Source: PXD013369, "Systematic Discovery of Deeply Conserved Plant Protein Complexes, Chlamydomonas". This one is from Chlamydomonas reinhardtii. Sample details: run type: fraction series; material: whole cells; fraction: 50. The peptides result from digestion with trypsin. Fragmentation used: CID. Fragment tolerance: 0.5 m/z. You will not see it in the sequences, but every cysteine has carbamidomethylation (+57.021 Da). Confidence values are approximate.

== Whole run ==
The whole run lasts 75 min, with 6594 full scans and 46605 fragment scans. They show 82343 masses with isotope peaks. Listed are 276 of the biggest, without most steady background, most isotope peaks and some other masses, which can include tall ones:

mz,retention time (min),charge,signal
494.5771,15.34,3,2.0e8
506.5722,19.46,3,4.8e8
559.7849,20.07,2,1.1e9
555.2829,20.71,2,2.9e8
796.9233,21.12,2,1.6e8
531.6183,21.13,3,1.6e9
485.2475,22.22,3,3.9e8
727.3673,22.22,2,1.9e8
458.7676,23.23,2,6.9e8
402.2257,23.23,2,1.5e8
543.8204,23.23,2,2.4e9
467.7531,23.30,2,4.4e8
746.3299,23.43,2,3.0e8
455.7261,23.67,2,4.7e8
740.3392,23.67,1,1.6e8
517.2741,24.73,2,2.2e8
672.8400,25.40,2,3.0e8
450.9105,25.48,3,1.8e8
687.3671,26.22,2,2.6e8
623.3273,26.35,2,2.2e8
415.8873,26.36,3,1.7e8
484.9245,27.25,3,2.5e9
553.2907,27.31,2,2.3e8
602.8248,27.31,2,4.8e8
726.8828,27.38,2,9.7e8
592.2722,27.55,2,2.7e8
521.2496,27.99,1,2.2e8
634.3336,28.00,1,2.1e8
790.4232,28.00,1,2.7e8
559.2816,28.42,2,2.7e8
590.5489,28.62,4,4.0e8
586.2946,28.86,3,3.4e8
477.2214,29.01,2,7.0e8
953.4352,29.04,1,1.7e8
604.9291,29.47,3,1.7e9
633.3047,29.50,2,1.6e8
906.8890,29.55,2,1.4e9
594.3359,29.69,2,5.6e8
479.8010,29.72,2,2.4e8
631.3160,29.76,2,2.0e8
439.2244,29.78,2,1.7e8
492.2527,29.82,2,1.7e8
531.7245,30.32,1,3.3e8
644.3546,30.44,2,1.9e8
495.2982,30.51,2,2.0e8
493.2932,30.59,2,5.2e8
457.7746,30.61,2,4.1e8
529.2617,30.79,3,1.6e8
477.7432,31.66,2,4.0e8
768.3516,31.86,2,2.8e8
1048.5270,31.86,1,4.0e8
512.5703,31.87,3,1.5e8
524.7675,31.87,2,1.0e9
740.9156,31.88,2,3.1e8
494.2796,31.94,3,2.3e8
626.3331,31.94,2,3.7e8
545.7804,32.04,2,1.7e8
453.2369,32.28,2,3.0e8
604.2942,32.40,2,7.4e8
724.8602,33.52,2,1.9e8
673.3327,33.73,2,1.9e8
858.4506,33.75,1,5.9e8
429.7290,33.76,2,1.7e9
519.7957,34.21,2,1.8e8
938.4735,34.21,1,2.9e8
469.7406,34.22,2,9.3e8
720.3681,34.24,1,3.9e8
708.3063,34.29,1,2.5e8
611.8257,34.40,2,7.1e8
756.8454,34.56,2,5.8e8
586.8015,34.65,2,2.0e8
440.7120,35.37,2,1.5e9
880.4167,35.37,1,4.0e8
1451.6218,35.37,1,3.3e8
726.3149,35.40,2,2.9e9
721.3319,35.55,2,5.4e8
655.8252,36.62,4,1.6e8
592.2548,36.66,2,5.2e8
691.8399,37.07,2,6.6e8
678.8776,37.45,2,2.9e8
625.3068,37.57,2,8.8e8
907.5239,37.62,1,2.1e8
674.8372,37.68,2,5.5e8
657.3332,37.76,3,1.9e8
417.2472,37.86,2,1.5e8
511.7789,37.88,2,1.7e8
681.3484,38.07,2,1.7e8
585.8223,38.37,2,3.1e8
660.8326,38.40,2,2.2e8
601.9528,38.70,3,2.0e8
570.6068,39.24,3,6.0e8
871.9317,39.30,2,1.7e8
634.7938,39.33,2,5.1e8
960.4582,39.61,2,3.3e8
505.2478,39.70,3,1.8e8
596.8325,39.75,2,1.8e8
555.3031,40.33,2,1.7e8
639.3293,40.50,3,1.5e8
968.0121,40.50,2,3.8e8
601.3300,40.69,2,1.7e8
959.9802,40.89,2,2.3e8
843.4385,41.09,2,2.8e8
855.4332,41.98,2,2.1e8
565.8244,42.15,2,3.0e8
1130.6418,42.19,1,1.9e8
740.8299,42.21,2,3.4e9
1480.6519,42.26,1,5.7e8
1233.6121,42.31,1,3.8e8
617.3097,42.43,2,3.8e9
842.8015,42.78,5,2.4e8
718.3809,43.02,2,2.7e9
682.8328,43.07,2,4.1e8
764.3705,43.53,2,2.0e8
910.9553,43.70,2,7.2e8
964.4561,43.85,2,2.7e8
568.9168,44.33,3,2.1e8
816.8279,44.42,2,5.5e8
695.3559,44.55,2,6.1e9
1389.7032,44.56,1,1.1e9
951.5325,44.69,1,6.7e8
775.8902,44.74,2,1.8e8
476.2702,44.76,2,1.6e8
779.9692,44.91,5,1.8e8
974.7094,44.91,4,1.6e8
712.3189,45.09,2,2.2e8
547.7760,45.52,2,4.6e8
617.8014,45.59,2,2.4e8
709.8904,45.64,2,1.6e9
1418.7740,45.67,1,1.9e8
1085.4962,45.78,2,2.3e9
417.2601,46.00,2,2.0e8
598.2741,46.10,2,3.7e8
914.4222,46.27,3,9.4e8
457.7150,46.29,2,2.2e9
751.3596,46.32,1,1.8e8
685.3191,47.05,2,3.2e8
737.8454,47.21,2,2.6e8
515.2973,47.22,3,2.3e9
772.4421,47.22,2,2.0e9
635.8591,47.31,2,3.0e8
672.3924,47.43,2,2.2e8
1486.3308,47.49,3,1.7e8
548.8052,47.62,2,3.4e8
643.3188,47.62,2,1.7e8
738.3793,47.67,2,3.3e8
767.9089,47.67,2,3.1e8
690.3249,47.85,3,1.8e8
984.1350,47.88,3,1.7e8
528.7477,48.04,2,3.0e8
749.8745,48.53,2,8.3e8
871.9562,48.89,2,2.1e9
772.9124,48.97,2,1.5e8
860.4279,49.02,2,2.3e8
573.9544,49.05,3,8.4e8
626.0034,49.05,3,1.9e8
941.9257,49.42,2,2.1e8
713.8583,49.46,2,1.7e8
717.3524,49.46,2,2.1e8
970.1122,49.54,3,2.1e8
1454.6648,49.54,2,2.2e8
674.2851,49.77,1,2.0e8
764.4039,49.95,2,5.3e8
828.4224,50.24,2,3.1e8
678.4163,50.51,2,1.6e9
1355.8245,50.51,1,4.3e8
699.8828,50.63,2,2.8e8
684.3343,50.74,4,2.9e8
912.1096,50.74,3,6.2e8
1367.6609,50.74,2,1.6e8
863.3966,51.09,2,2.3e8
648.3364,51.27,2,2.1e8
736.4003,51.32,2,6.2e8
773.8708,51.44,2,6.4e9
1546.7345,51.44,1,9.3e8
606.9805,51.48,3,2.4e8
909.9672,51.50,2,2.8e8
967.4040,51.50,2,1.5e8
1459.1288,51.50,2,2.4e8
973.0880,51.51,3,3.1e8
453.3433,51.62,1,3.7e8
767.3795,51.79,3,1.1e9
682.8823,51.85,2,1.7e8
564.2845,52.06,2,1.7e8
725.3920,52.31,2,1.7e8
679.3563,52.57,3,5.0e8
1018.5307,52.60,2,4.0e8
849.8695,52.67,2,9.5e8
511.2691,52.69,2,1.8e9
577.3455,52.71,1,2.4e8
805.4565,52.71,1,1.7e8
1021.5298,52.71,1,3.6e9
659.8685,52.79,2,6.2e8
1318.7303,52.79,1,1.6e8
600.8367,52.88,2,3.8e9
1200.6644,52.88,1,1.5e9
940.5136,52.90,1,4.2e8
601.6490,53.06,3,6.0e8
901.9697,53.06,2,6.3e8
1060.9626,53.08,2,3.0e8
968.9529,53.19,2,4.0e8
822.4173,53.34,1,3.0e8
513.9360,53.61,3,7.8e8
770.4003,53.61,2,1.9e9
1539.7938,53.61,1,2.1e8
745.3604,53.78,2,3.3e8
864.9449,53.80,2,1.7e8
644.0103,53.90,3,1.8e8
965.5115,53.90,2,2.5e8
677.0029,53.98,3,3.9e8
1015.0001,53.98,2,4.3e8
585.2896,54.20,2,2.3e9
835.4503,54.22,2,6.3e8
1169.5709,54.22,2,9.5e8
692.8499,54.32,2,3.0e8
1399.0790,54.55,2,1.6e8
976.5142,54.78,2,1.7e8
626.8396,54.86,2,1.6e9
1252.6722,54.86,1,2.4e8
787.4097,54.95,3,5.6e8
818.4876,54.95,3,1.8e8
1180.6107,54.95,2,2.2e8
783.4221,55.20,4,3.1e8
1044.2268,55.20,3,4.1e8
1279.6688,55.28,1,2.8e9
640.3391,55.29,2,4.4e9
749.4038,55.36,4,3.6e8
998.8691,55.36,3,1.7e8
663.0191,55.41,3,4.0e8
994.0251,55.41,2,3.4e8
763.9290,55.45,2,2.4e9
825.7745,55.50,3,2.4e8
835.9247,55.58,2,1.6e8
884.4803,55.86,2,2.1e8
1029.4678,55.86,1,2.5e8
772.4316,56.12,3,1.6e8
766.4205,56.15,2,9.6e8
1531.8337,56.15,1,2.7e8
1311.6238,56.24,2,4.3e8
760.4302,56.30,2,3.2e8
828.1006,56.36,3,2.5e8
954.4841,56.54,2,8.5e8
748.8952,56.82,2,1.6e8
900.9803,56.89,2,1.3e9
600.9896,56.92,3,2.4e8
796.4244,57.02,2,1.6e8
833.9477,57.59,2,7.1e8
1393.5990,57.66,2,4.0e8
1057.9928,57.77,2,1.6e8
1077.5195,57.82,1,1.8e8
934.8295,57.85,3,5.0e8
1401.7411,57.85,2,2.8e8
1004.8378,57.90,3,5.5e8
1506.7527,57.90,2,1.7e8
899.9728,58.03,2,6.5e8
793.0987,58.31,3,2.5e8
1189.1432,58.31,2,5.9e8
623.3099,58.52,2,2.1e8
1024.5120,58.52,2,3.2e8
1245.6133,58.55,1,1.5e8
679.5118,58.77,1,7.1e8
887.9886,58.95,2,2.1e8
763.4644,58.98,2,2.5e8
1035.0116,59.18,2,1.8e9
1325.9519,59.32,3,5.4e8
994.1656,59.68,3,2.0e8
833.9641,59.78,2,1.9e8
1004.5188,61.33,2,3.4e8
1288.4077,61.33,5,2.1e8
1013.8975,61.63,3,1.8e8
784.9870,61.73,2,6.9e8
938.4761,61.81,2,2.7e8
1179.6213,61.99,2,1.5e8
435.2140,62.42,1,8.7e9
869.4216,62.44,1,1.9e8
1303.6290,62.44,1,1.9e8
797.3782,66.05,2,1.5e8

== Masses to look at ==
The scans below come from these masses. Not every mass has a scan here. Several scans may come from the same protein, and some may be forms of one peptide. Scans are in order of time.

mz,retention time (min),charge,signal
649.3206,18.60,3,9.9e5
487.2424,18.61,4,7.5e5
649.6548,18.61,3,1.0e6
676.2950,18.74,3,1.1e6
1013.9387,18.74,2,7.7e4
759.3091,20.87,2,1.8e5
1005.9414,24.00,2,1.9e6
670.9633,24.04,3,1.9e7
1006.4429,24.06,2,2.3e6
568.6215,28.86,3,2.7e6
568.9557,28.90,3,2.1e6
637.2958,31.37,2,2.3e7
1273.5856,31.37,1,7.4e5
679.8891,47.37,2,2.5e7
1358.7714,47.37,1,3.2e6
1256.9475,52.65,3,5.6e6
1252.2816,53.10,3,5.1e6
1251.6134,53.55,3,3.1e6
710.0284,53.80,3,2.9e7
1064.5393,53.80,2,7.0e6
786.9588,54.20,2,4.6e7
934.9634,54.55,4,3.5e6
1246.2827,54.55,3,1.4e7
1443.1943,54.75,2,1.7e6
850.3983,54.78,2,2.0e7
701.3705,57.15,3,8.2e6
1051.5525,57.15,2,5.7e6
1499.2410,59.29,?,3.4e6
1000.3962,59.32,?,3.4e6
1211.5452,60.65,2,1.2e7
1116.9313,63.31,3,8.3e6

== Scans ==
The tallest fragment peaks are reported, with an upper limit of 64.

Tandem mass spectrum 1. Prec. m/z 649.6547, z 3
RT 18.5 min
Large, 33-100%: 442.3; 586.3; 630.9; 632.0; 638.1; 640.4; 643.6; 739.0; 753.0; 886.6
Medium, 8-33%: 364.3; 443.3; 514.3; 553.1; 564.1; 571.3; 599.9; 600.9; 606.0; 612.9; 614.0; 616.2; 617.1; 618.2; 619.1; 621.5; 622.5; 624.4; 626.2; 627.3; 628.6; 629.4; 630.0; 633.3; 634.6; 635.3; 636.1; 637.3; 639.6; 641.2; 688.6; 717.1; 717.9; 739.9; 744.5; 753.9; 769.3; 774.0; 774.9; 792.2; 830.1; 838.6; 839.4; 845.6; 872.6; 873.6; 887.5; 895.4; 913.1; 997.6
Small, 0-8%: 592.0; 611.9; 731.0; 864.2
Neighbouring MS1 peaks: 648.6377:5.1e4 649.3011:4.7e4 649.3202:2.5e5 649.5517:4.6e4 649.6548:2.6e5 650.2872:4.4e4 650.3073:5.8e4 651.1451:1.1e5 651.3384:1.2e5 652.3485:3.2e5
Interpreted peaks:
y(4): 442.3
y(4) M+1: 443.3
b(4): 514.3
y(5): 571.3
precursor-H2O^3: 643.6
b(12)^2: 688.6
y(13)^2: 717.1
b(13)^2: 753.0
b(7): 769.3
y(14)^2: 774.0
y(15)^2: 838.6
b(16)^2: 886.6
Possible sequences:
* NRENPSAYGTEREPGLR with an M+1 precursor (confident)
Protein: COP-II coat subunit (CHLRE_02g091150v5, A0A2K3E191)

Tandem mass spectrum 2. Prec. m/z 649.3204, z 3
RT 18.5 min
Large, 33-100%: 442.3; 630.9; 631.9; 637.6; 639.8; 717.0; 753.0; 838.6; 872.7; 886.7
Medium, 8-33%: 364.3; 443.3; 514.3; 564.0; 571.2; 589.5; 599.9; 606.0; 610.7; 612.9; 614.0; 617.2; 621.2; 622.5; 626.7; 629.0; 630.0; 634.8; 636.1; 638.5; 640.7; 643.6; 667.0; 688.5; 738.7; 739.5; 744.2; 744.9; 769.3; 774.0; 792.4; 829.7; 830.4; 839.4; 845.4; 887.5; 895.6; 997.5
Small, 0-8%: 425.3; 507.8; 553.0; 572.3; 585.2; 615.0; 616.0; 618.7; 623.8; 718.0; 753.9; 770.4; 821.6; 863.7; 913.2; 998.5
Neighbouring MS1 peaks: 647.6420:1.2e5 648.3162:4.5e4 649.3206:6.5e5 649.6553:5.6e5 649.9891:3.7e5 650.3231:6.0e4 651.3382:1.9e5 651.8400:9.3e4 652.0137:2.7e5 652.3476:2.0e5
Interpreted peaks:
y(4)-NH3: 425.3
y(4): 442.3
y(4) M+1: 443.3
y(9)^2: 507.8
b(4): 514.3
y(5): 571.2
y(10)^2: 589.5
y(11)-H2O^2: 616.0
precursor-H2O^3: 643.6
b(12)^2: 688.5
y(13)^2: 717.0
b(13)^2: 753.0
b(7): 769.3
b(7) M+1: 770.4
y(14)^2: 774.0
y(15)^2: 838.6
b(16)^2: 886.7
Possible sequences:
* NRENPSAYGTEREPGLR (confident)
Protein: COP-II coat subunit (CHLRE_02g091150v5, A0A2K3E191)

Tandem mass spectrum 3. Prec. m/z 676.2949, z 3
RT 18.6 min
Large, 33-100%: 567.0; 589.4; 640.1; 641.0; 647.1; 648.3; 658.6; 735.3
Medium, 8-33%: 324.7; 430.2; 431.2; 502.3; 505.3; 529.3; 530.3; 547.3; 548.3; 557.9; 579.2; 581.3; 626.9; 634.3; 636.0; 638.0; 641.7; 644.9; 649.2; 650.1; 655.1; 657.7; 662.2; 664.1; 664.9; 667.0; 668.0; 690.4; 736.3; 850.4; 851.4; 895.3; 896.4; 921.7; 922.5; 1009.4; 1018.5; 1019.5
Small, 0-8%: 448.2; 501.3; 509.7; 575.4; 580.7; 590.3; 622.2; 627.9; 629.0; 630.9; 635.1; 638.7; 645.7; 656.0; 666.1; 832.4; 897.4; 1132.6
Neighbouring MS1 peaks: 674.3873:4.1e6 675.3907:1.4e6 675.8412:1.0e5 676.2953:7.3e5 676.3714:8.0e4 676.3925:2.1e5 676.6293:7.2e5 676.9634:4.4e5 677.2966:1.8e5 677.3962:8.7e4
Interpreted peaks:
y(5)^2: 324.7
y(7)^2: 448.2
y(8)^2: 505.3
b(11)^2: 509.7
b(12)-H2O^2 or y(15)^3: 557.9
b(12)^2: 567.0
b(6): 581.3
y(10)^2: 589.4
b(13)-H2O^2 or y(11)-H2O^2: 638.0
b(13)^2 or y(11)^2: 647.1
y(5): 648.3
y(5) M+1: 649.2
b(14)^2: 690.4
y(6): 735.3
y(6) M+1: 736.3
b(9)-H2O: 832.4
b(9): 850.4
b(9) M+1: 851.4
y(7): 895.3
y(7) M+1: 896.4
y(17)^2: 921.7
y(8): 1009.4
b(11): 1018.5
b(11) M+1: 1019.5
b(12): 1132.6
Possible sequences:
* ALTAHSPGDPANCSPDNM(ox)R (fairly confident)
Protein: COP-II coat subunit (CHLRE_02g091150v5, A0A2K3E191)

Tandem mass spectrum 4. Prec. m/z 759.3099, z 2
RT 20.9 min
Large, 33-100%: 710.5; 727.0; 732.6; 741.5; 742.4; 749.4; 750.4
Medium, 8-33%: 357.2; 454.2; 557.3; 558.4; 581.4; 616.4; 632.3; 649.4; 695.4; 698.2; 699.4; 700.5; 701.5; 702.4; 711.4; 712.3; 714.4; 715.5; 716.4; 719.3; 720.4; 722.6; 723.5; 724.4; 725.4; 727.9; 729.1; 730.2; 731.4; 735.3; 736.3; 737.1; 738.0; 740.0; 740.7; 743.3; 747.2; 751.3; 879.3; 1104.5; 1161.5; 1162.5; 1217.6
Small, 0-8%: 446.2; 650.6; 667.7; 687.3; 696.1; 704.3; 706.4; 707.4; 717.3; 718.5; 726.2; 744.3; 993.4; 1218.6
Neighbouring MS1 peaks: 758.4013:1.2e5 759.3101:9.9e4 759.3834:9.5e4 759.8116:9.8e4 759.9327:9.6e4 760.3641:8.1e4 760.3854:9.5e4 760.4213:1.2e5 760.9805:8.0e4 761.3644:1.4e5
Interpreted peaks:
b(4): 357.2
b(5): 454.2
y(10)^2: 581.4
y(5): 632.3
y(6): 719.3
precursor-H2O^2: 750.4
y(7): 879.3
y(8): 993.4
y(10): 1161.5
y(10) M+1: 1162.5
Possible sequences:
* SPGDPANCSPDNMR (confident)
Protein: COP-II coat subunit (CHLRE_02g091150v5, A0A2K3E191)

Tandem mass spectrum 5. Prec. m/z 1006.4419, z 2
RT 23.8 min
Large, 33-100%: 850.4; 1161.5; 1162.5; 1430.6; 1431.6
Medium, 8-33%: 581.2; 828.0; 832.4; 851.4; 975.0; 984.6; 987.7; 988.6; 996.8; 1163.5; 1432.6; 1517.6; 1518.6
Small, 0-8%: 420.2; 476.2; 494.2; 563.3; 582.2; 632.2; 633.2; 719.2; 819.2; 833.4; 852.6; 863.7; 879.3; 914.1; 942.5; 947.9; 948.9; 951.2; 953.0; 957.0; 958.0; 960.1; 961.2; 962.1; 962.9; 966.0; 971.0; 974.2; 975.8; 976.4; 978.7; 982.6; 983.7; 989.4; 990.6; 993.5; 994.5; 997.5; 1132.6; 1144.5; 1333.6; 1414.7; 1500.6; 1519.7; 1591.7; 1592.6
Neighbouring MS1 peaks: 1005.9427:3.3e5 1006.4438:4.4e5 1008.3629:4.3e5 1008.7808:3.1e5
Interpreted peaks:
y(3): 420.2
b(5)-H2O: 476.2
b(5): 494.2
b(6)-H2O: 563.3
b(6) or y(10)^2: 581.2
y(5): 632.2
y(6): 719.2
y(15)^2: 828.0
b(9)-H2O: 832.4
b(9)-H2O M+1: 833.4
b(9): 850.4
b(9) M+1: 851.4
y(7): 879.3
y(8)-NH3: 976.4
precursor-H2O^2: 996.8
b(12): 1132.6
y(10)-NH3: 1144.5
y(10): 1161.5
y(10) M+1: 1162.5
y(12): 1333.6
y(13): 1430.6
y(13) M+1: 1431.6
y(14)-NH3: 1500.6
y(14): 1517.6
y(14) M+1: 1518.6
b(16): 1591.7
b(16) M+1: 1592.6
Possible sequences:
* ALTAHSPGDPANCSPDNMR with an M+1 precursor (confident)
Protein: COP-II coat subunit (CHLRE_02g091150v5, A0A2K3E191)

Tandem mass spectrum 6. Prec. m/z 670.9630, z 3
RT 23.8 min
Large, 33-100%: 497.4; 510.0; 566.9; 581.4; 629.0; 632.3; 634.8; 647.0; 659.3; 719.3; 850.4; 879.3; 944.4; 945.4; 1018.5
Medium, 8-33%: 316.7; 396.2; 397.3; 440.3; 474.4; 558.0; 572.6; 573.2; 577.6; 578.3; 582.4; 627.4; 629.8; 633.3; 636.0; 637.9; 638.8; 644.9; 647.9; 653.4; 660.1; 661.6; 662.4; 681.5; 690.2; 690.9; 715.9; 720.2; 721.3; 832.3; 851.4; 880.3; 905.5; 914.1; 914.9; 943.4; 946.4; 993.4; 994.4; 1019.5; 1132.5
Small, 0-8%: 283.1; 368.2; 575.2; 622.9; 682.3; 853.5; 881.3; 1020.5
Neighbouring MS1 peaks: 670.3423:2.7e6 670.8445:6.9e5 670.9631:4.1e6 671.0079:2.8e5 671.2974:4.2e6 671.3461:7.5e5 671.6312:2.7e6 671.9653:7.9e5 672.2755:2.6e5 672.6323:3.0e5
Relative to scan 3, the neutral mass is about 16.00 Da lighter. The peaks in common include that scan's b(9), b(11), b(11)^2, b(12), b(12)^2 and b(14)^2. Moved by the same mass, divided by the ion's charge: that scan's y(5) to 632.3, y(5)^2 to 316.7, y(6) to 719.3, y(7) to 879.3, y(7)^2 to 440.3.
Interpreted peaks:
y(5)^2: 316.7
b(8)^2: 368.2
y(7)^2: 440.3
b(10)^2: 474.4
y(8)^2: 497.4
b(11)^2: 510.0
b(12)^2: 566.9
y(10)^2 or b(6): 581.4
y(5): 632.3
y(5) M+1: 633.3
b(13)-H2O^2: 637.9
b(13)^2: 647.0
b(14)-H2O^2: 681.5
b(14)^2: 690.2
y(13)^2: 715.9
y(6): 719.3
y(6) M+1: 720.2
b(9): 850.4
b(9) M+1: 851.4
b(17)^2: 853.5
y(7): 879.3
y(7) M+1: 880.3
y(17)^2: 914.1
y(8): 993.4
y(8) M+1: 994.4
b(11): 1018.5
b(11) M+1: 1019.5
b(12): 1132.5
Possible sequences:
* ALTAHSPGDPANCSPDNMR (confident)
Protein: COP-II coat subunit (CHLRE_02g091150v5, A0A2K3E191)

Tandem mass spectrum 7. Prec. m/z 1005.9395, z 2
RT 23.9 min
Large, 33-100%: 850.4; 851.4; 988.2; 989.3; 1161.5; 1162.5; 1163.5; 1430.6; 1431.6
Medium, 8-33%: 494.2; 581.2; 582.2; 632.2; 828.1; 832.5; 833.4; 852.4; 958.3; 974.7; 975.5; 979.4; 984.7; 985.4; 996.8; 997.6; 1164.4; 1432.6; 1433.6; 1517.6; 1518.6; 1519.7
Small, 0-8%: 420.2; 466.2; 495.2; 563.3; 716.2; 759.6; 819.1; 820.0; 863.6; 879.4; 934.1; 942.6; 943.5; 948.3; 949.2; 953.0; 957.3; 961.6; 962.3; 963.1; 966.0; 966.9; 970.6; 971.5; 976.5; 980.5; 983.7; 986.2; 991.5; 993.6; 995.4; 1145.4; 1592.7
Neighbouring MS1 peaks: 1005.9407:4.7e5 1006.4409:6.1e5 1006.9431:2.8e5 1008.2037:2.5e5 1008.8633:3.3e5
Same neutral mass as scan 6, in a different charge state and at about the same time. Recurring here: scan 6's b(9), y(5), y(7) and y(8).
Interpreted peaks:
y(3): 420.2
a(5): 466.2
b(5): 494.2
b(6)-H2O: 563.3
b(6) or y(10)^2: 581.2
y(5): 632.2
y(15)^2: 828.1
b(9)-H2O: 832.5
b(9): 850.4
b(9) M+1: 851.4
y(7): 879.4
y(18)^2: 970.6
y(8): 993.6
precursor-H2O^2: 996.8
y(10): 1161.5
y(13): 1430.6
y(14): 1517.6
Possible sequences:
* ALTAHSPGDPANCSPDNMR (confident)
Protein: COP-II coat subunit (CHLRE_02g091150v5, A0A2K3E191)

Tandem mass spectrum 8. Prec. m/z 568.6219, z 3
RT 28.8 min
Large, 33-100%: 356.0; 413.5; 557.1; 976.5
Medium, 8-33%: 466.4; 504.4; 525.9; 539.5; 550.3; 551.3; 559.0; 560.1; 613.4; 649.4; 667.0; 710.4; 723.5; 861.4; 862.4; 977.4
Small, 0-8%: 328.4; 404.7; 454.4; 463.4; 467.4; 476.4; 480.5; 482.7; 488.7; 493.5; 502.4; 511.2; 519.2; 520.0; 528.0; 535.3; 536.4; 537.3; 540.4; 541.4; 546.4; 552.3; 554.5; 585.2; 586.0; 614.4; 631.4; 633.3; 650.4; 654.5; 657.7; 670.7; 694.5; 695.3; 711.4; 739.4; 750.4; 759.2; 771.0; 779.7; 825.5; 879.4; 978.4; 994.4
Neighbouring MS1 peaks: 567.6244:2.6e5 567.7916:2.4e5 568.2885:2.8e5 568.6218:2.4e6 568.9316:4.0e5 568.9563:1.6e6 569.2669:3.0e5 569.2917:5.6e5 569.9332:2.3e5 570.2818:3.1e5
Interpreted peaks:
y(5)^2: 356.0
y(6)^2: 413.5
y(3): 466.4
y(3) M+1: 467.4
y(13)^3: 525.9
b(5)-H2O: 535.3
y(4): 613.4
y(4) M+1: 614.4
b(6)-H2O: 649.4
y(10)^2: 654.5
y(5): 710.4
y(5) M+1: 711.4
y(12)^2: 739.4
y(6): 825.5
b(8)-H2O: 861.4
b(8)-H2O M+1: 862.4
b(8): 879.4
b(9)-H2O: 976.5
b(9)-H2O M+1: 977.4
b(9): 994.4
Possible sequences:
* EPGLRNPDDPFYKR (confident)
Protein: COP-II coat subunit (CHLRE_02g091150v5, A0A2K3E191)

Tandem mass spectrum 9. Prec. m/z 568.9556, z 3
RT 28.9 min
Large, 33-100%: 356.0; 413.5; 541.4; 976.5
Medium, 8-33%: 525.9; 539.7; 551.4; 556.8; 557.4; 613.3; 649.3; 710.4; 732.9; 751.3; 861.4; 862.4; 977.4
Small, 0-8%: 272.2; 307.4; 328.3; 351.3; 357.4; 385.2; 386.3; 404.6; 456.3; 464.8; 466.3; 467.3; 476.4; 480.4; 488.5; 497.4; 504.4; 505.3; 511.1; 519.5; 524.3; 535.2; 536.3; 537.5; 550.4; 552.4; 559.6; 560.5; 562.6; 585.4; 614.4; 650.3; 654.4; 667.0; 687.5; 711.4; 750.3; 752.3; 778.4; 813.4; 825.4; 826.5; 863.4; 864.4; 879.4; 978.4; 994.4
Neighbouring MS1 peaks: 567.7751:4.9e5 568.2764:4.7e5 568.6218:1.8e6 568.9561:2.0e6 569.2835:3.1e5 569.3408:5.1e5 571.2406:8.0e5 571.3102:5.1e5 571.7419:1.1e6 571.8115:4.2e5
Interpreted peaks:
y(5)^2: 356.0
y(6)^2: 413.5
y(3): 466.3
y(3) M+1: 467.3
y(8)^2: 519.5
y(13)^3: 525.9
y(4): 613.3
y(4) M+1: 614.4
b(6)-H2O: 649.3
y(10)^2: 654.4
y(5): 710.4
y(5) M+1: 711.4
y(6): 825.4
y(6) M+1: 826.5
b(8)-H2O: 861.4
b(8)-H2O M+1: 862.4
b(8): 879.4
b(9)-H2O: 976.5
b(9)-H2O M+1: 977.4
b(9): 994.4
Possible sequences:
* EPGLRNPDDPFYKR with an M+1 precursor (fairly confident)
Protein: COP-II coat subunit (CHLRE_02g091150v5, A0A2K3E191)

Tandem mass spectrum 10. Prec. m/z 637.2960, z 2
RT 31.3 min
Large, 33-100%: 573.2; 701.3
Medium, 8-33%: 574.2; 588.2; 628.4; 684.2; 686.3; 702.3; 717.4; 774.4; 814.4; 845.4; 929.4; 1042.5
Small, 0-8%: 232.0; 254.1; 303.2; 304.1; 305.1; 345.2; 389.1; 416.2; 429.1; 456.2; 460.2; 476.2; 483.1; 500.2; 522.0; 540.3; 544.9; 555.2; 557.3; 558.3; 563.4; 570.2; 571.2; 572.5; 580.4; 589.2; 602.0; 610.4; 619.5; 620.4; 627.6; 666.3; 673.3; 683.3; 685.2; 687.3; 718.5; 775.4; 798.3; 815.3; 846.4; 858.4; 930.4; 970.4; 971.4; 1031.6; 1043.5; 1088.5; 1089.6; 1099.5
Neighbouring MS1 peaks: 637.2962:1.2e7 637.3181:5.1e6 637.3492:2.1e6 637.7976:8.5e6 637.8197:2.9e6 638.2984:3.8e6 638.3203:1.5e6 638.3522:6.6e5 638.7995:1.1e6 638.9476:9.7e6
Interpreted peaks:
b(2): 232.0
y(2): 304.1
b(3): 345.2
b(4): 460.2
y(4): 476.2
b(5)-H2O: 570.2
b(5)-NH3: 571.2
y(5): 573.2
y(5) M+1: 574.2
b(5): 588.2
b(5) M+1: 589.2
precursor-H2O^2: 628.4
a(6): 673.3
b(6)-H2O: 683.3
b(6)-NH3: 684.2
b(6)-NH3 M+1: 685.2
y(6): 686.3
y(6) M+1: 687.3
b(6): 701.3
b(6) M+1: 702.3
b(7): 798.3
y(7): 814.4
y(7) M+1: 815.3
y(8): 929.4
y(8) M+1: 930.4
b(9): 970.4
b(9) M+1: 971.4
y(9): 1042.5
y(9) M+1: 1043.5
b(10): 1099.5
Possible sequences:
* ACLDQLPGDER (confident)
Protein: COP-II coat subunit (CHLRE_02g091150v5, A0A2K3E191)

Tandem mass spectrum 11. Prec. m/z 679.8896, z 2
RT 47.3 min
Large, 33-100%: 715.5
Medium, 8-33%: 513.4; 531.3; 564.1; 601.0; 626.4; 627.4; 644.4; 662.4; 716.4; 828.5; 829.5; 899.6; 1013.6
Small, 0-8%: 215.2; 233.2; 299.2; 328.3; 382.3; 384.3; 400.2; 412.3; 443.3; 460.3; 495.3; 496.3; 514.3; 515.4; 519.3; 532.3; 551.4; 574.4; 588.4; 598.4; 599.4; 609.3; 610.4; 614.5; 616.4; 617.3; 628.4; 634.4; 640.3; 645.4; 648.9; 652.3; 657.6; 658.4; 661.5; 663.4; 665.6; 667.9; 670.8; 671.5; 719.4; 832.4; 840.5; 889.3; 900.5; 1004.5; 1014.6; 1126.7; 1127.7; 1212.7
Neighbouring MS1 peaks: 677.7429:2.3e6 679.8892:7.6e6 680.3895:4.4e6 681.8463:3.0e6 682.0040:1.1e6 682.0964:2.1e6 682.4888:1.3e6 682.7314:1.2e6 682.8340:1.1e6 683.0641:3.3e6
Interpreted peaks:
b(3)-H2O: 328.3
b(4): 460.3
b(5)-H2O: 513.4
y(5): 519.3
b(5): 531.3
b(5) M+1: 532.3
y(11)^2: 564.1
a(6): 616.4
b(6)-H2O: 626.4
b(6): 644.4
b(6) M+1: 645.4
y(7): 715.5
y(7) M+1: 716.4
y(8): 828.5
y(8) M+1: 829.5
b(8): 840.5
y(9): 899.6
y(9) M+1: 900.5
y(10): 1013.6
y(10) M+1: 1014.6
y(11): 1126.7
y(11) M+1: 1127.7
b(12): 1212.7
Possible sequences:
* MTINAIPVSTALK (confident)
Protein: COP-II coat subunit (CHLRE_02g091150v5, A0A2K3E191)

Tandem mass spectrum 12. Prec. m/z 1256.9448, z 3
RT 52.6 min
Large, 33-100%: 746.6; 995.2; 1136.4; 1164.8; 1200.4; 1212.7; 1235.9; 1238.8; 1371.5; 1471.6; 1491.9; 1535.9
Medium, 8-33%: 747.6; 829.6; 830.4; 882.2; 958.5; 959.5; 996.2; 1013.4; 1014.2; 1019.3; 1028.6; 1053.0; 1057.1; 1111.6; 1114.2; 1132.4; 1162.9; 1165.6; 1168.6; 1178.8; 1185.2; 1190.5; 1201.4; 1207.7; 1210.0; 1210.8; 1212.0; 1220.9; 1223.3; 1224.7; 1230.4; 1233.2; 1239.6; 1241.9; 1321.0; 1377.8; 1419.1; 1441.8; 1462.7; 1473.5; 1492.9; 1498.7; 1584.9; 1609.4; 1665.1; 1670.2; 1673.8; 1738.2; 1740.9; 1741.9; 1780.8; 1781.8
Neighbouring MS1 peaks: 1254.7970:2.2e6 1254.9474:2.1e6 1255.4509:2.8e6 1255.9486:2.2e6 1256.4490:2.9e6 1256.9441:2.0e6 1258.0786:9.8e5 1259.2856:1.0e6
Interpreted peaks:
y(14)^2: 746.6
y(19)^2: 995.2
b(8): 1028.6
y(22)^2: 1136.4
y(23)^2: 1164.8
y(24)^2: 1200.4
b(10)-H2O: 1224.7
y(25)^2: 1235.9
y(27)^2: 1321.0
y(28)^2: 1371.5
y(13)-NH3: 1377.8
b(13): 1441.8
y(30)^2: 1471.6
y(14): 1491.9
y(14) M+1: 1492.9
b(14) or b(29)^2: 1498.7
y(31)^2: 1535.9
y(32)^2: 1609.4
y(33)^2: 1673.8
y(34)^2: 1738.2
b(17): 1780.8
b(17) M+1: 1781.8
Possible sequences:
* M(ox)M(ox)EQFESLTLGAAGPGQPEGVDPASLPRPVGEALER (fairly confident)
Protein: COP-II coat subunit (CHLRE_02g091150v5, A0A2K3E191)

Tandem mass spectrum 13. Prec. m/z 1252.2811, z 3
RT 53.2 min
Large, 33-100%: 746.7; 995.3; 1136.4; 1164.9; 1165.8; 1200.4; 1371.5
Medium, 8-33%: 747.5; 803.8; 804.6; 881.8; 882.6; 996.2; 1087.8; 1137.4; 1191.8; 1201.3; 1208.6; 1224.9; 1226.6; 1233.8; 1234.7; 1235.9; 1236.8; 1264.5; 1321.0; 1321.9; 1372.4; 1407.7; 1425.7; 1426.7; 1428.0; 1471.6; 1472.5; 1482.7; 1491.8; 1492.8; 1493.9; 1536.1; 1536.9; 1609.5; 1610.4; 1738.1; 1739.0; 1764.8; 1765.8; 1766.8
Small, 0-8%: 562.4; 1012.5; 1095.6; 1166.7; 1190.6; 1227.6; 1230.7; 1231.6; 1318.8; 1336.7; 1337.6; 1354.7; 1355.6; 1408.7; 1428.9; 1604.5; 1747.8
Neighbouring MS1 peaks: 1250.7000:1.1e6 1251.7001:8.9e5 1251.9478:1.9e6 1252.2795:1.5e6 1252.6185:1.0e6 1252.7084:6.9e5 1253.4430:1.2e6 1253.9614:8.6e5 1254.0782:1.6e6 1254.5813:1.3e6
Interpreted peaks:
y(10)^2: 562.4
y(14)^2: 746.7
y(15)^2: 803.8
y(19)^2: 995.3
b(8): 1012.5
y(21)^2: 1087.8
b(9)-H2O: 1095.6
y(22)^2: 1136.4
y(23)^2: 1164.9
y(24)^2: 1200.4
b(10): 1226.6
b(10) M+1: 1227.6
y(25)^2: 1235.9
y(26)^2: 1264.5
y(27)^2: 1321.0
b(12)-H2O: 1336.7
b(12)-NH3: 1337.6
b(12): 1354.7
b(12) M+1: 1355.6
y(28)^2: 1371.5
b(13)-H2O: 1407.7
b(13): 1425.7
b(13) M+1: 1426.7
y(29)^2: 1428.0
y(30)^2: 1471.6
b(14): 1482.7
y(14): 1491.8
y(14) M+1: 1492.8
y(31)^2: 1536.1
y(32)^2: 1609.5
y(34)^2: 1738.1
b(17)-NH3: 1747.8
b(17): 1764.8
b(17) M+1: 1765.8
Possible sequences:
* MM(ox)EQFESLTLGAAGPGQPEGVDPASLPRPVGEALER with an M+2 precursor (leaning)
* M(ox)MEQFESLTLGAAGPGQPEGVDPASLPRPVGEALER with an M+2 precursor (doubtful)
Protein: COP-II coat subunit (CHLRE_02g091150v5, A0A2K3E191)

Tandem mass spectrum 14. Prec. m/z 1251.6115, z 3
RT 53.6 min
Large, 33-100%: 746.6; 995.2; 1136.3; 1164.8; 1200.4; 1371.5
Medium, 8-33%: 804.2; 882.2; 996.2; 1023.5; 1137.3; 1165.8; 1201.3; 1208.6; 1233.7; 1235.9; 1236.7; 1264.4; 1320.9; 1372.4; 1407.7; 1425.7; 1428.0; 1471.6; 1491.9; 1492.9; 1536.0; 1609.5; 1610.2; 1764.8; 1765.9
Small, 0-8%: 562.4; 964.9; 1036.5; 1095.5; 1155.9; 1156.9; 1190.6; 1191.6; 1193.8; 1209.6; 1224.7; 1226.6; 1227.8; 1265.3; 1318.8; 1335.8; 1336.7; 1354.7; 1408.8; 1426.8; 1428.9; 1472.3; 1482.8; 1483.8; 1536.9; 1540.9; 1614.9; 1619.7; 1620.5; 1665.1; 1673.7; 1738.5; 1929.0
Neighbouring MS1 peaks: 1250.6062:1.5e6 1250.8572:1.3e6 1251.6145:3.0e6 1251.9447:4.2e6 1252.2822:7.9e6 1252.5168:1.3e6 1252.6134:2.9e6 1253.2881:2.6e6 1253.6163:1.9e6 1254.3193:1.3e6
Compared with scan 12, this peptide measures about 16.00 Da lighter. The peaks in common include scan 12's y(24)^2, y(25)^2, y(27)^2, y(28)^2, y(30)^2, y(31)^2, y(32)^2 and y(33)^2. Shifted by that mass: scan 12's b(13) to 1425.7, b(17) to 1764.8.
Interpreted peaks:
y(10)^2: 562.4
y(14)^2: 746.6
y(15)^2: 804.2
y(17)^2: 882.2
y(19)^2: 995.2
b(9)-H2O: 1095.5
y(22)^2: 1136.3
y(23)^2: 1164.8
y(24)^2: 1200.4
b(10)-H2O: 1208.6
b(10): 1226.6
b(10) M+1: 1227.8
y(25)^2: 1235.9
y(26)^2: 1264.4
y(27)^2: 1320.9
b(12): 1354.7
y(28)^2: 1371.5
b(13)-H2O: 1407.7
b(13)-H2O M+1: 1408.8
b(13): 1425.7
b(13) M+1: 1426.8
y(29)^2: 1428.0
y(30)^2: 1471.6
b(14): 1482.8
b(14) M+1: 1483.8
y(14): 1491.9
y(14) M+1: 1492.9
y(31)^2: 1536.0
y(32)^2: 1609.5
b(16)-NH3: 1619.7
b(16)-NH3 M+1: 1620.5
y(33)^2: 1673.7
b(17): 1764.8
b(17) M+1: 1765.9
Possible sequences:
* MM(ox)EQFESLTLGAAGPGQPEGVDPASLPRPVGEALER (leaning)
* M(ox)MEQFESLTLGAAGPGQPEGVDPASLPRPVGEALER (doubtful)
Protein: COP-II coat subunit (CHLRE_02g091150v5, A0A2K3E191)

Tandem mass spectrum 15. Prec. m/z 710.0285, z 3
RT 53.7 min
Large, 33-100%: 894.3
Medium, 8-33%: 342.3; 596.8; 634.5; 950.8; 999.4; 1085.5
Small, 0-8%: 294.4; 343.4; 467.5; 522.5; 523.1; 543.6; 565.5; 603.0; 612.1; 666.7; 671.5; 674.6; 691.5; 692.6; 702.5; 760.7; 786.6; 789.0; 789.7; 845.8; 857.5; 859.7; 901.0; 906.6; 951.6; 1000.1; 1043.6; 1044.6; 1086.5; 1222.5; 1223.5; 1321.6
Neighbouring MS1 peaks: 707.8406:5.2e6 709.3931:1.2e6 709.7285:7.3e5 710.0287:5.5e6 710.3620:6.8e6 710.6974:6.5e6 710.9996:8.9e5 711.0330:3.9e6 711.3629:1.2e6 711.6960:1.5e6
Interpreted peaks:
b(3): 342.3
y(9)^2: 543.6
y(16)^3: 596.8
y(17)^3: 634.5
y(18)^3: 666.7
y(5): 671.5
y(14)^2: 789.0
y(15)^2: 845.8
y(16)^2: 894.3
b(9): 906.6
y(17)^2: 950.8
y(18)^2: 999.4
b(10): 1043.6
b(10) M+1: 1044.6
y(9): 1085.5
y(9) M+1: 1086.5
y(10): 1222.5
y(10) M+1: 1223.5
y(11): 1321.6
Possible sequences:
* MPLPLGVVVHPMADEFYGR (confident)
Protein: COP-II coat subunit (CHLRE_02g091150v5, A0A2K3E191)

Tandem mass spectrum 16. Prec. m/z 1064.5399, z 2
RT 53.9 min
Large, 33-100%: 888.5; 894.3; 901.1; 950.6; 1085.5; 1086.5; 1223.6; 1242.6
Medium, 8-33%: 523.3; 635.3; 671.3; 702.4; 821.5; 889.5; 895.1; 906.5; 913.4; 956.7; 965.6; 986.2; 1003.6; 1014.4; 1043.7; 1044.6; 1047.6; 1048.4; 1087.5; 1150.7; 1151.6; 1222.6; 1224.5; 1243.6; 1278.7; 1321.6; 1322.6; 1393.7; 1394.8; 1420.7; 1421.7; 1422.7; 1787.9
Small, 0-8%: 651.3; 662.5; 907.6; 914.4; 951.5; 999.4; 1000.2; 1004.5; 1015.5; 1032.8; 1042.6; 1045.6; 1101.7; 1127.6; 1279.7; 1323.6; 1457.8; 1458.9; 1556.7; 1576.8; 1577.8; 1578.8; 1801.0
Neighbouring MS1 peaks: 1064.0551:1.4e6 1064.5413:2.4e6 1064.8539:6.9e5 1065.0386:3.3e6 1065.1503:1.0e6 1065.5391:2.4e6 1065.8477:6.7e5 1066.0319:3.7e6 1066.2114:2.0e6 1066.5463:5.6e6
The same neutral mass as scan 15, at another charge and at about the same time. Recurring here: scan 15's b(10), y(5), y(9), y(10), y(11), y(16)^2, y(17)^2 and y(18)^2.
Interpreted peaks:
y(5): 671.3
b(9)-H2O: 888.5
b(9)-H2O M+1: 889.5
y(16)^2: 894.3
b(9): 906.5
y(17)^2: 950.6
y(18)^2: 999.4
b(10): 1043.7
b(10) M+1: 1044.6
y(9): 1085.5
y(10): 1222.6
y(11): 1321.6
y(12): 1420.7
b(14): 1457.8
y(14): 1576.8
y(14) M+1: 1577.8
Possible sequences:
* MPLPLGVVVHPMADEFYGR (confident)
Protein: COP-II coat subunit (CHLRE_02g091150v5, A0A2K3E191)

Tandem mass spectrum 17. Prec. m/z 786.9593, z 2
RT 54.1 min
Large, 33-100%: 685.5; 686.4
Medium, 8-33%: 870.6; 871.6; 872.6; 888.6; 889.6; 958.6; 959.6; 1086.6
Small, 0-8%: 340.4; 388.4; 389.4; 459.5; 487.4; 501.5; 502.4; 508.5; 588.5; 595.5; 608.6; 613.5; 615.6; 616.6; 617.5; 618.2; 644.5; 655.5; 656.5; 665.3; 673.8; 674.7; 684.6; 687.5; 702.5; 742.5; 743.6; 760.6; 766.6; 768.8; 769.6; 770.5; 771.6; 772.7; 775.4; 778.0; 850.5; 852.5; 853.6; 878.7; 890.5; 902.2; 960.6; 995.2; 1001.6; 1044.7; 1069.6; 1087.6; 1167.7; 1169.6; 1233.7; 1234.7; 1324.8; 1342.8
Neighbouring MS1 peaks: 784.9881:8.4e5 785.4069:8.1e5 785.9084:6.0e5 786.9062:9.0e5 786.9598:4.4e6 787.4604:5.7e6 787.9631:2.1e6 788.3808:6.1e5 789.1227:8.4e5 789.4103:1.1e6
Interpreted peaks:
b(3): 340.4
y(4): 388.4
a(4): 459.5
b(4): 487.4
y(5): 501.5
y(6): 588.5
b(5): 615.6
b(5) M+1: 616.6
b(6)-H2O: 684.6
y(7): 685.5
y(7) M+1: 686.4
b(6): 702.5
y(8)-H2O: 766.6
b(8)-H2O: 870.6
y(9): 871.6
y(9) M+1: 872.6
b(8): 888.6
b(8) M+1: 889.6
y(10): 958.6
y(10) M+1: 959.6
y(11)-NH3: 1069.6
y(11): 1086.6
y(11) M+1: 1087.6
b(11)-H2O: 1167.7
y(12): 1233.7
y(12) M+1: 1234.7
b(13)-NH3: 1324.8
Possible sequences:
* LLLFQSSVPSLGVGR (confident)
Protein: COP-II coat subunit (CHLRE_02g091150v5, A0A2K3E191)

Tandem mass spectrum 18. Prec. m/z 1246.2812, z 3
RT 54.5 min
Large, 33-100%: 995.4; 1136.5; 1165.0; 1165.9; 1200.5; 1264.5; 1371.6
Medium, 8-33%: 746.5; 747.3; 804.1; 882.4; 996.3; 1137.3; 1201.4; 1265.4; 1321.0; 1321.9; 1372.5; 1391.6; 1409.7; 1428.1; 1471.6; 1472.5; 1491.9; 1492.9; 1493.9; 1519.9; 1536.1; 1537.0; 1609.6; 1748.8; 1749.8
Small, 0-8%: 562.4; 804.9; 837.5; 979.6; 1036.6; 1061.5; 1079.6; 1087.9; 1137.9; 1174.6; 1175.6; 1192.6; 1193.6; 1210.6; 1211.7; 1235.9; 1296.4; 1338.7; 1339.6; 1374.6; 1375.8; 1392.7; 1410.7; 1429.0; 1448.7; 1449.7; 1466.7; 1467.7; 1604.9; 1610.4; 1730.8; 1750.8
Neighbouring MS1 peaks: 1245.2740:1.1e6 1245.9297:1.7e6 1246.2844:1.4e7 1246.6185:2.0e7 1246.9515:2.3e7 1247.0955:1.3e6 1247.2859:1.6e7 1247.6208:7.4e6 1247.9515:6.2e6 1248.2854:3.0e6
Relative to scan 12, the neutral mass is about 31.99 Da lighter. Shared peaks include that scan's y(23)^2, y(24)^2, y(25)^2, y(27)^2, y(28)^2, y(30)^2, y(31)^2 and y(32)^2. Moved by the same mass: scan 12's b(13) to 1409.7, b(17) to 1748.8.
Interpreted peaks:
y(10)^2: 562.4
y(14)^2: 746.5
y(15)^2: 804.1
y(17)^2: 882.4
y(19)^2: 995.4
y(21)^2: 1087.9
y(22)^2: 1136.5
y(23)^2: 1165.0
b(10)-H2O: 1192.6
y(24)^2: 1200.5
b(10): 1210.6
b(10) M+1: 1211.7
y(25)^2: 1235.9
y(26)^2: 1264.5
y(27)^2: 1321.0
b(12): 1338.7
b(12) M+1: 1339.6
y(28)^2: 1371.6
b(13)-H2O: 1391.6
b(13): 1409.7
b(13) M+1: 1410.7
y(29)^2: 1428.1
b(14)-H2O: 1448.7
b(14): 1466.7
b(14) M+1: 1467.7
y(30)^2: 1471.6
y(14): 1491.9
y(14) M+1: 1492.9
y(31)^2: 1536.1
y(32)^2: 1609.6
b(17)-H2O: 1730.8
b(17): 1748.8
b(17) M+1: 1749.8
Possible sequences:
* MMEQFESLTLGAAGPGQPEGVDPASLPRPVGEALER (fairly confident)
Protein: COP-II coat subunit (CHLRE_02g091150v5, A0A2K3E191)

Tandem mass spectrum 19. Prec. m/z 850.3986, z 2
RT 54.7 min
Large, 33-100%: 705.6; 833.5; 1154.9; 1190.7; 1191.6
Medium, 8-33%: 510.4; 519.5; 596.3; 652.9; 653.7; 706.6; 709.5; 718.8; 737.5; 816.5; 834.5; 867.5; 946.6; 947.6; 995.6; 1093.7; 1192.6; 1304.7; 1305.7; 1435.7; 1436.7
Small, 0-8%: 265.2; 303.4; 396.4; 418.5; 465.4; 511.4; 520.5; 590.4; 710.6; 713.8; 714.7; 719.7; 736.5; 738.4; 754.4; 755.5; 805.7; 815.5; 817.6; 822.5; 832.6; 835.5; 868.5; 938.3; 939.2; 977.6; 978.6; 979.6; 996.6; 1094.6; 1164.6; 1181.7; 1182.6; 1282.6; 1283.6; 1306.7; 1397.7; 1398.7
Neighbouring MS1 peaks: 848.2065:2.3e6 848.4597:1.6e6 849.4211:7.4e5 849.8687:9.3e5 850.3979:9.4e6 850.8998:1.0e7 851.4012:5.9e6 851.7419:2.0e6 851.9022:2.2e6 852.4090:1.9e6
Interpreted peaks:
b(2): 265.2
y(3): 303.4
b(3): 396.4
y(4): 418.5
b(4): 510.4
b(4) M+1: 511.4
y(5): 519.5
y(5) M+1: 520.5
b(5)-NH3: 590.4
y(10)^2: 596.3
y(11)^2: 652.9
y(6): 705.6
y(6) M+1: 706.6
y(12)-H2O^2: 709.5
y(12)^2: 718.8
b(6)-H2O: 736.5
b(6)-NH3: 737.5
b(6)-NH3 M+1: 738.4
b(6): 754.4
y(7)-H2O: 815.5
y(7)-NH3: 816.5
y(7)-NH3 M+1: 817.6
y(7): 833.5
y(7) M+1: 834.5
b(7): 867.5
y(8): 946.6
y(8) M+1: 947.6
b(8)-H2O: 977.6
b(8)-NH3: 978.6
b(8)-NH3 M+1: 979.6
b(8): 995.6
b(8) M+1: 996.6
y(9): 1093.7
y(9) M+1: 1094.6
b(9)-NH3: 1164.6
b(9): 1181.7
b(9) M+1: 1182.6
y(10): 1190.7
y(10) M+1: 1191.6
b(10): 1282.6
y(11): 1304.7
y(11) M+1: 1305.7
b(11): 1397.7
b(11) M+1: 1398.7
y(12): 1435.7
y(12) M+1: 1436.7
Possible sequences:
* TYMNPFIQWTDAGR (confident)
Protein: COP-II coat subunit (CHLRE_02g091150v5, A0A2K3E191)

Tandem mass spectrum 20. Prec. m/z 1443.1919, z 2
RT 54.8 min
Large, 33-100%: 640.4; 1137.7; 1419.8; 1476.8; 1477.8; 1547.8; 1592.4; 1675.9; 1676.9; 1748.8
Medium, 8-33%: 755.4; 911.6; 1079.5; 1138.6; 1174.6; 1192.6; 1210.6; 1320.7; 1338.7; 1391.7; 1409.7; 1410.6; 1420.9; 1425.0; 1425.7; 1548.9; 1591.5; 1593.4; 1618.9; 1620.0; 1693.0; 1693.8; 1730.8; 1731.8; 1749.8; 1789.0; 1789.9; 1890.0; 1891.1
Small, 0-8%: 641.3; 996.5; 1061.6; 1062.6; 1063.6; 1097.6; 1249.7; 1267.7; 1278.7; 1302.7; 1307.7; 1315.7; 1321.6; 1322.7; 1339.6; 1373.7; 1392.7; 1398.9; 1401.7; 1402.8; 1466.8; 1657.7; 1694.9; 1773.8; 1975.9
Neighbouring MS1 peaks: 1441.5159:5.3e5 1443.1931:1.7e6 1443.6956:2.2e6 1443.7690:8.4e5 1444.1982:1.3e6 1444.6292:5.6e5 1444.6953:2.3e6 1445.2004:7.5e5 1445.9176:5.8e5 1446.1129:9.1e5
Relative to scan 18, the neutral mass is about 851.45 Da lighter. The peaks in common include that scan's b(10), b(12), b(13), b(14) and b(17). Shifted by that mass: scan 18's y(14) to 640.4 (y(6) here).
Interpreted peaks:
y(6): 640.4
y(6) M+1: 641.3
y(7): 755.4
y(9): 911.6
b(8): 996.5
b(9)-H2O: 1079.5
b(9): 1097.6
y(11): 1137.7
y(11) M+1: 1138.6
y(24)-H2O^2: 1174.6
b(10)-H2O: 1192.6
b(10): 1210.6
b(11)-H2O: 1249.7
b(11): 1267.7
b(12)-H2O: 1320.7
y(13): 1322.7
b(12): 1338.7
b(12) M+1: 1339.6
b(13)-H2O: 1391.7
y(14)-H2O: 1401.7
y(14)-NH3: 1402.8
b(13): 1409.7
b(13) M+1: 1410.6
y(14): 1419.8
y(14) M+1: 1420.9
b(14): 1466.8
y(15): 1476.8
y(15) M+1: 1477.8
y(16): 1547.8
y(16) M+1: 1548.9
y(17): 1618.9
y(17) M+1: 1620.0
y(18): 1675.9
y(18) M+1: 1676.9
b(17)-H2O: 1730.8
b(17): 1748.8
b(17) M+1: 1749.8
y(19): 1789.0
y(19) M+1: 1789.9
y(20): 1890.0
y(20) M+1: 1891.1
Possible sequences:
* MMEQFESLTLGAAGPGQPEGVDPASLPR (fairly confident)
Protein: COP-II coat subunit (CHLRE_02g091150v5, A0A2K3E191)

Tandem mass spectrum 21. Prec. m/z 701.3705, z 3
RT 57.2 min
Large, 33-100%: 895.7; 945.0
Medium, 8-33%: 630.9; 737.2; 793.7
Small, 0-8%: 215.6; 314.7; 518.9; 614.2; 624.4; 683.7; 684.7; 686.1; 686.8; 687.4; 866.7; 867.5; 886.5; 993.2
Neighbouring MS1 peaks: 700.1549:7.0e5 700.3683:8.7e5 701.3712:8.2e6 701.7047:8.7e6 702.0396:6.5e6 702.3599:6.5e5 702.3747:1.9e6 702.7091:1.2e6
Interpreted peaks:
y(11)^2: 686.1
y(14)^2: 866.7
Possible sequences:
* TLVGFLTFDSSLHFYNLK (tentative)
Protein: COP-II coat subunit (CHLRE_02g091150v5, A0A2K3E191), if the peptide is right

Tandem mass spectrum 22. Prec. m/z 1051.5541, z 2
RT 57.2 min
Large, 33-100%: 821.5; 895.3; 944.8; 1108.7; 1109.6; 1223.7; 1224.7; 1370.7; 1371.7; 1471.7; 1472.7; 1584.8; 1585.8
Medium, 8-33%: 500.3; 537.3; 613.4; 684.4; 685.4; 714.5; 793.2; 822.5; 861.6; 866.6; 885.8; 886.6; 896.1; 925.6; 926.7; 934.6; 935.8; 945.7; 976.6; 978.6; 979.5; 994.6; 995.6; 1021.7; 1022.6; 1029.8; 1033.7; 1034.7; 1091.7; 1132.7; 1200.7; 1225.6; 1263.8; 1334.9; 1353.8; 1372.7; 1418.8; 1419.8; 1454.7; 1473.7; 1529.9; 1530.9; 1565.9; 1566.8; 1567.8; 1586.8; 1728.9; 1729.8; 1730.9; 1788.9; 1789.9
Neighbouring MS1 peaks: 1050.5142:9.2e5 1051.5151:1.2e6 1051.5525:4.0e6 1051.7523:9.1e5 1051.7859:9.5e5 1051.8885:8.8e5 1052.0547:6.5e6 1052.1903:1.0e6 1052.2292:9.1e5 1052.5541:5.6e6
Interpreted peaks:
b(5)-H2O: 500.3
y(4): 537.3
b(6)-H2O: 613.4
y(5): 684.4
y(5) M+1: 685.4
b(7)-H2O: 714.5
y(13)^2: 793.2
y(6): 821.5
y(6) M+1: 822.5
b(8)-H2O: 861.6
y(14)^2: 866.6
y(15)^2: 895.3
y(7): 934.6
y(16)^2: 944.8
b(9)-H2O: 976.6
b(17)^2: 978.6
b(9): 994.6
b(9) M+1: 995.6
y(8): 1021.7
y(8) M+1: 1022.6
y(9): 1108.7
y(9) M+1: 1109.6
y(10): 1223.7
y(10) M+1: 1224.7
b(12)-H2O: 1263.8
y(11): 1370.7
y(11) M+1: 1371.7
b(13): 1418.8
b(13) M+1: 1419.8
y(12)-NH3: 1454.7
y(12): 1471.7
y(12) M+1: 1472.7
b(14): 1565.9
b(14) M+1: 1566.8
y(13): 1584.8
y(13) M+1: 1585.8
b(15): 1728.9
b(15) M+1: 1729.8
y(15): 1788.9
y(15) M+1: 1789.9
Possible sequences:
* TLVGFLTFDSSLHFYNLK (confident)
Protein: COP-II coat subunit (CHLRE_02g091150v5, A0A2K3E191)

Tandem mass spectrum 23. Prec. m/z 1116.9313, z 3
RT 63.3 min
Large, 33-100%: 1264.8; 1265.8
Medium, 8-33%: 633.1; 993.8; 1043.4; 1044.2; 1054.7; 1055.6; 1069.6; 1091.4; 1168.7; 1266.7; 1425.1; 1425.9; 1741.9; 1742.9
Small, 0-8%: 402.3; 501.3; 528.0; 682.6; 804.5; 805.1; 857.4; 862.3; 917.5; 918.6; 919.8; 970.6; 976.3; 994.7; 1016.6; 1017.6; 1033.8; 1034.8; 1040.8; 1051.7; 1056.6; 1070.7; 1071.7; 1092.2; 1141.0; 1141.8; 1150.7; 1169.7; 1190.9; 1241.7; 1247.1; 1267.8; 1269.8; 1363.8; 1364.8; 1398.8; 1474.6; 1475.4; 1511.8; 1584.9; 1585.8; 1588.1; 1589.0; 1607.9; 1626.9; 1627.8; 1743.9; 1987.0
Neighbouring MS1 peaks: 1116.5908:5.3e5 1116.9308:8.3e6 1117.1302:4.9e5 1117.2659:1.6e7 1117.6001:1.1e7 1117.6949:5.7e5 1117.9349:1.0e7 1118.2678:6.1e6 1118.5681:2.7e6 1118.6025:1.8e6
Interpreted peaks:
y(3): 402.3
y(9)^2: 528.0
y(11)^2: 633.1
y(12)^2: 682.6
y(14)^2: 804.5
b(8): 857.4
b(9): 970.6
y(17)^2: 976.3
b(18)^2: 993.8
y(18)^2: 1040.8
b(19)^2: 1043.4
b(10)-H2O: 1051.7
y(9): 1054.7
y(9) M+1: 1055.6
b(10): 1069.6
b(10) M+1: 1070.7
y(19)^2: 1091.4
b(11): 1168.7
b(11) M+1: 1169.7
y(11): 1264.8
y(11) M+1: 1265.8
b(12): 1269.8
y(12): 1363.8
y(12) M+1: 1364.8
b(13): 1398.8
y(25)^2 or b(26)^2: 1425.1
b(14): 1511.8
y(14): 1607.9
b(15): 1626.9
b(15) M+1: 1627.8
b(16): 1741.9
b(16) M+1: 1742.9
Possible sequences:
* ASLTQPQMLVVTELDDPFVPLPDDLLVNLR (fairly confident)
Protein: COP-II coat subunit (CHLRE_02g091150v5, A0A2K3E191)

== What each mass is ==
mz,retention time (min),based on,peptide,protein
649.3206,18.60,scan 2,NRENPSAYGTEREPGLR,COP-II coat subunit (A0A2K3E191)
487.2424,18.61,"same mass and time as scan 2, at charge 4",NRENPSAYGTEREPGLR,COP-II coat subunit (A0A2K3E191)
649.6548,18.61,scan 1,NRENPSAYGTEREPGLR with an M+1 precursor,COP-II coat subunit (A0A2K3E191)
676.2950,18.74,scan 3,ALTAHSPGDPANCSPDNM(ox)R,COP-II coat subunit (A0A2K3E191)
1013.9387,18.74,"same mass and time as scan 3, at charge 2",ALTAHSPGDPANCSPDNM(ox)R,COP-II coat subunit (A0A2K3E191)
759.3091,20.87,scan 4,SPGDPANCSPDNMR,COP-II coat subunit (A0A2K3E191)
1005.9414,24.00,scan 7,ALTAHSPGDPANCSPDNMR,COP-II coat subunit (A0A2K3E191)
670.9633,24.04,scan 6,ALTAHSPGDPANCSPDNMR,COP-II coat subunit (A0A2K3E191)
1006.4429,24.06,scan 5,ALTAHSPGDPANCSPDNMR with an M+1 precursor,COP-II coat subunit (A0A2K3E191)
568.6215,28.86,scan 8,EPGLRNPDDPFYKR,COP-II coat subunit (A0A2K3E191)
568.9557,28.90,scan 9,EPGLRNPDDPFYKR with an M+1 precursor,COP-II coat subunit (A0A2K3E191)
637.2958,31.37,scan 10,ACLDQLPGDER,COP-II coat subunit (A0A2K3E191)
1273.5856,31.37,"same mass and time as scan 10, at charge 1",ACLDQLPGDER,COP-II coat subunit (A0A2K3E191)
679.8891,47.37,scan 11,MTINAIPVSTALK,COP-II coat subunit (A0A2K3E191)
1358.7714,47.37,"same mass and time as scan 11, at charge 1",MTINAIPVSTALK,COP-II coat subunit (A0A2K3E191)
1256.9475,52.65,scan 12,M(ox)M(ox)EQFESLTLGAAGPGQPEGVDPASLPRPVGEALER,COP-II coat subunit (A0A2K3E191)
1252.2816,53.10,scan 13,MM(ox)EQFESLTLGAAGPGQPEGVDPASLPRPVGEALER with an M+2 precursor (site uncertain),COP-II coat subunit (A0A2K3E191)
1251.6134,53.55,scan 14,MM(ox)EQFESLTLGAAGPGQPEGVDPASLPRPVGEALER (site uncertain),COP-II coat subunit (A0A2K3E191)
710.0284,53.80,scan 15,MPLPLGVVVHPMADEFYGR,COP-II coat subunit (A0A2K3E191)
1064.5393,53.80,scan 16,MPLPLGVVVHPMADEFYGR,COP-II coat subunit (A0A2K3E191)
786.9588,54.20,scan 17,LLLFQSSVPSLGVGR,COP-II coat subunit (A0A2K3E191)
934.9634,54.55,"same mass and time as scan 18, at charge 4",MMEQFESLTLGAAGPGQPEGVDPASLPRPVGEALER,COP-II coat subunit (A0A2K3E191)
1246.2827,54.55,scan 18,MMEQFESLTLGAAGPGQPEGVDPASLPRPVGEALER,COP-II coat subunit (A0A2K3E191)
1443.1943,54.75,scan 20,MMEQFESLTLGAAGPGQPEGVDPASLPR,COP-II coat subunit (A0A2K3E191)
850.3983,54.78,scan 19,TYMNPFIQWTDAGR,COP-II coat subunit (A0A2K3E191)
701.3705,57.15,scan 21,TLVGFLTFDSSLHFYNLK (uncertain),"COP-II coat subunit (A0A2K3E191), if the peptide is right"
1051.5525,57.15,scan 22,TLVGFLTFDSSLHFYNLK,COP-II coat subunit (A0A2K3E191)
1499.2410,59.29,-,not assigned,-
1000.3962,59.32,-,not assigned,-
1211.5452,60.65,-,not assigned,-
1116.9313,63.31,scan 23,ASLTQPQMLVVTELDDPFVPLPDDLLVNLR,COP-II coat subunit (A0A2K3E191)

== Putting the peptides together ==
- Scans 1, 2, 3, 4, 5, 6, 7, 8, 9, 10, 11, 12, 13, 14, 15, 16, 17, 18, 19, 20, 22 and 23: 13 peptides of COP-II coat subunit (CHLRE_02g091150v5, A0A2K3E191). These scans cover residues 272-339, 342-360, 380-393, 477-535, 580-594 and 597-622 of its 1044 residues. Scan 21 may belong here too.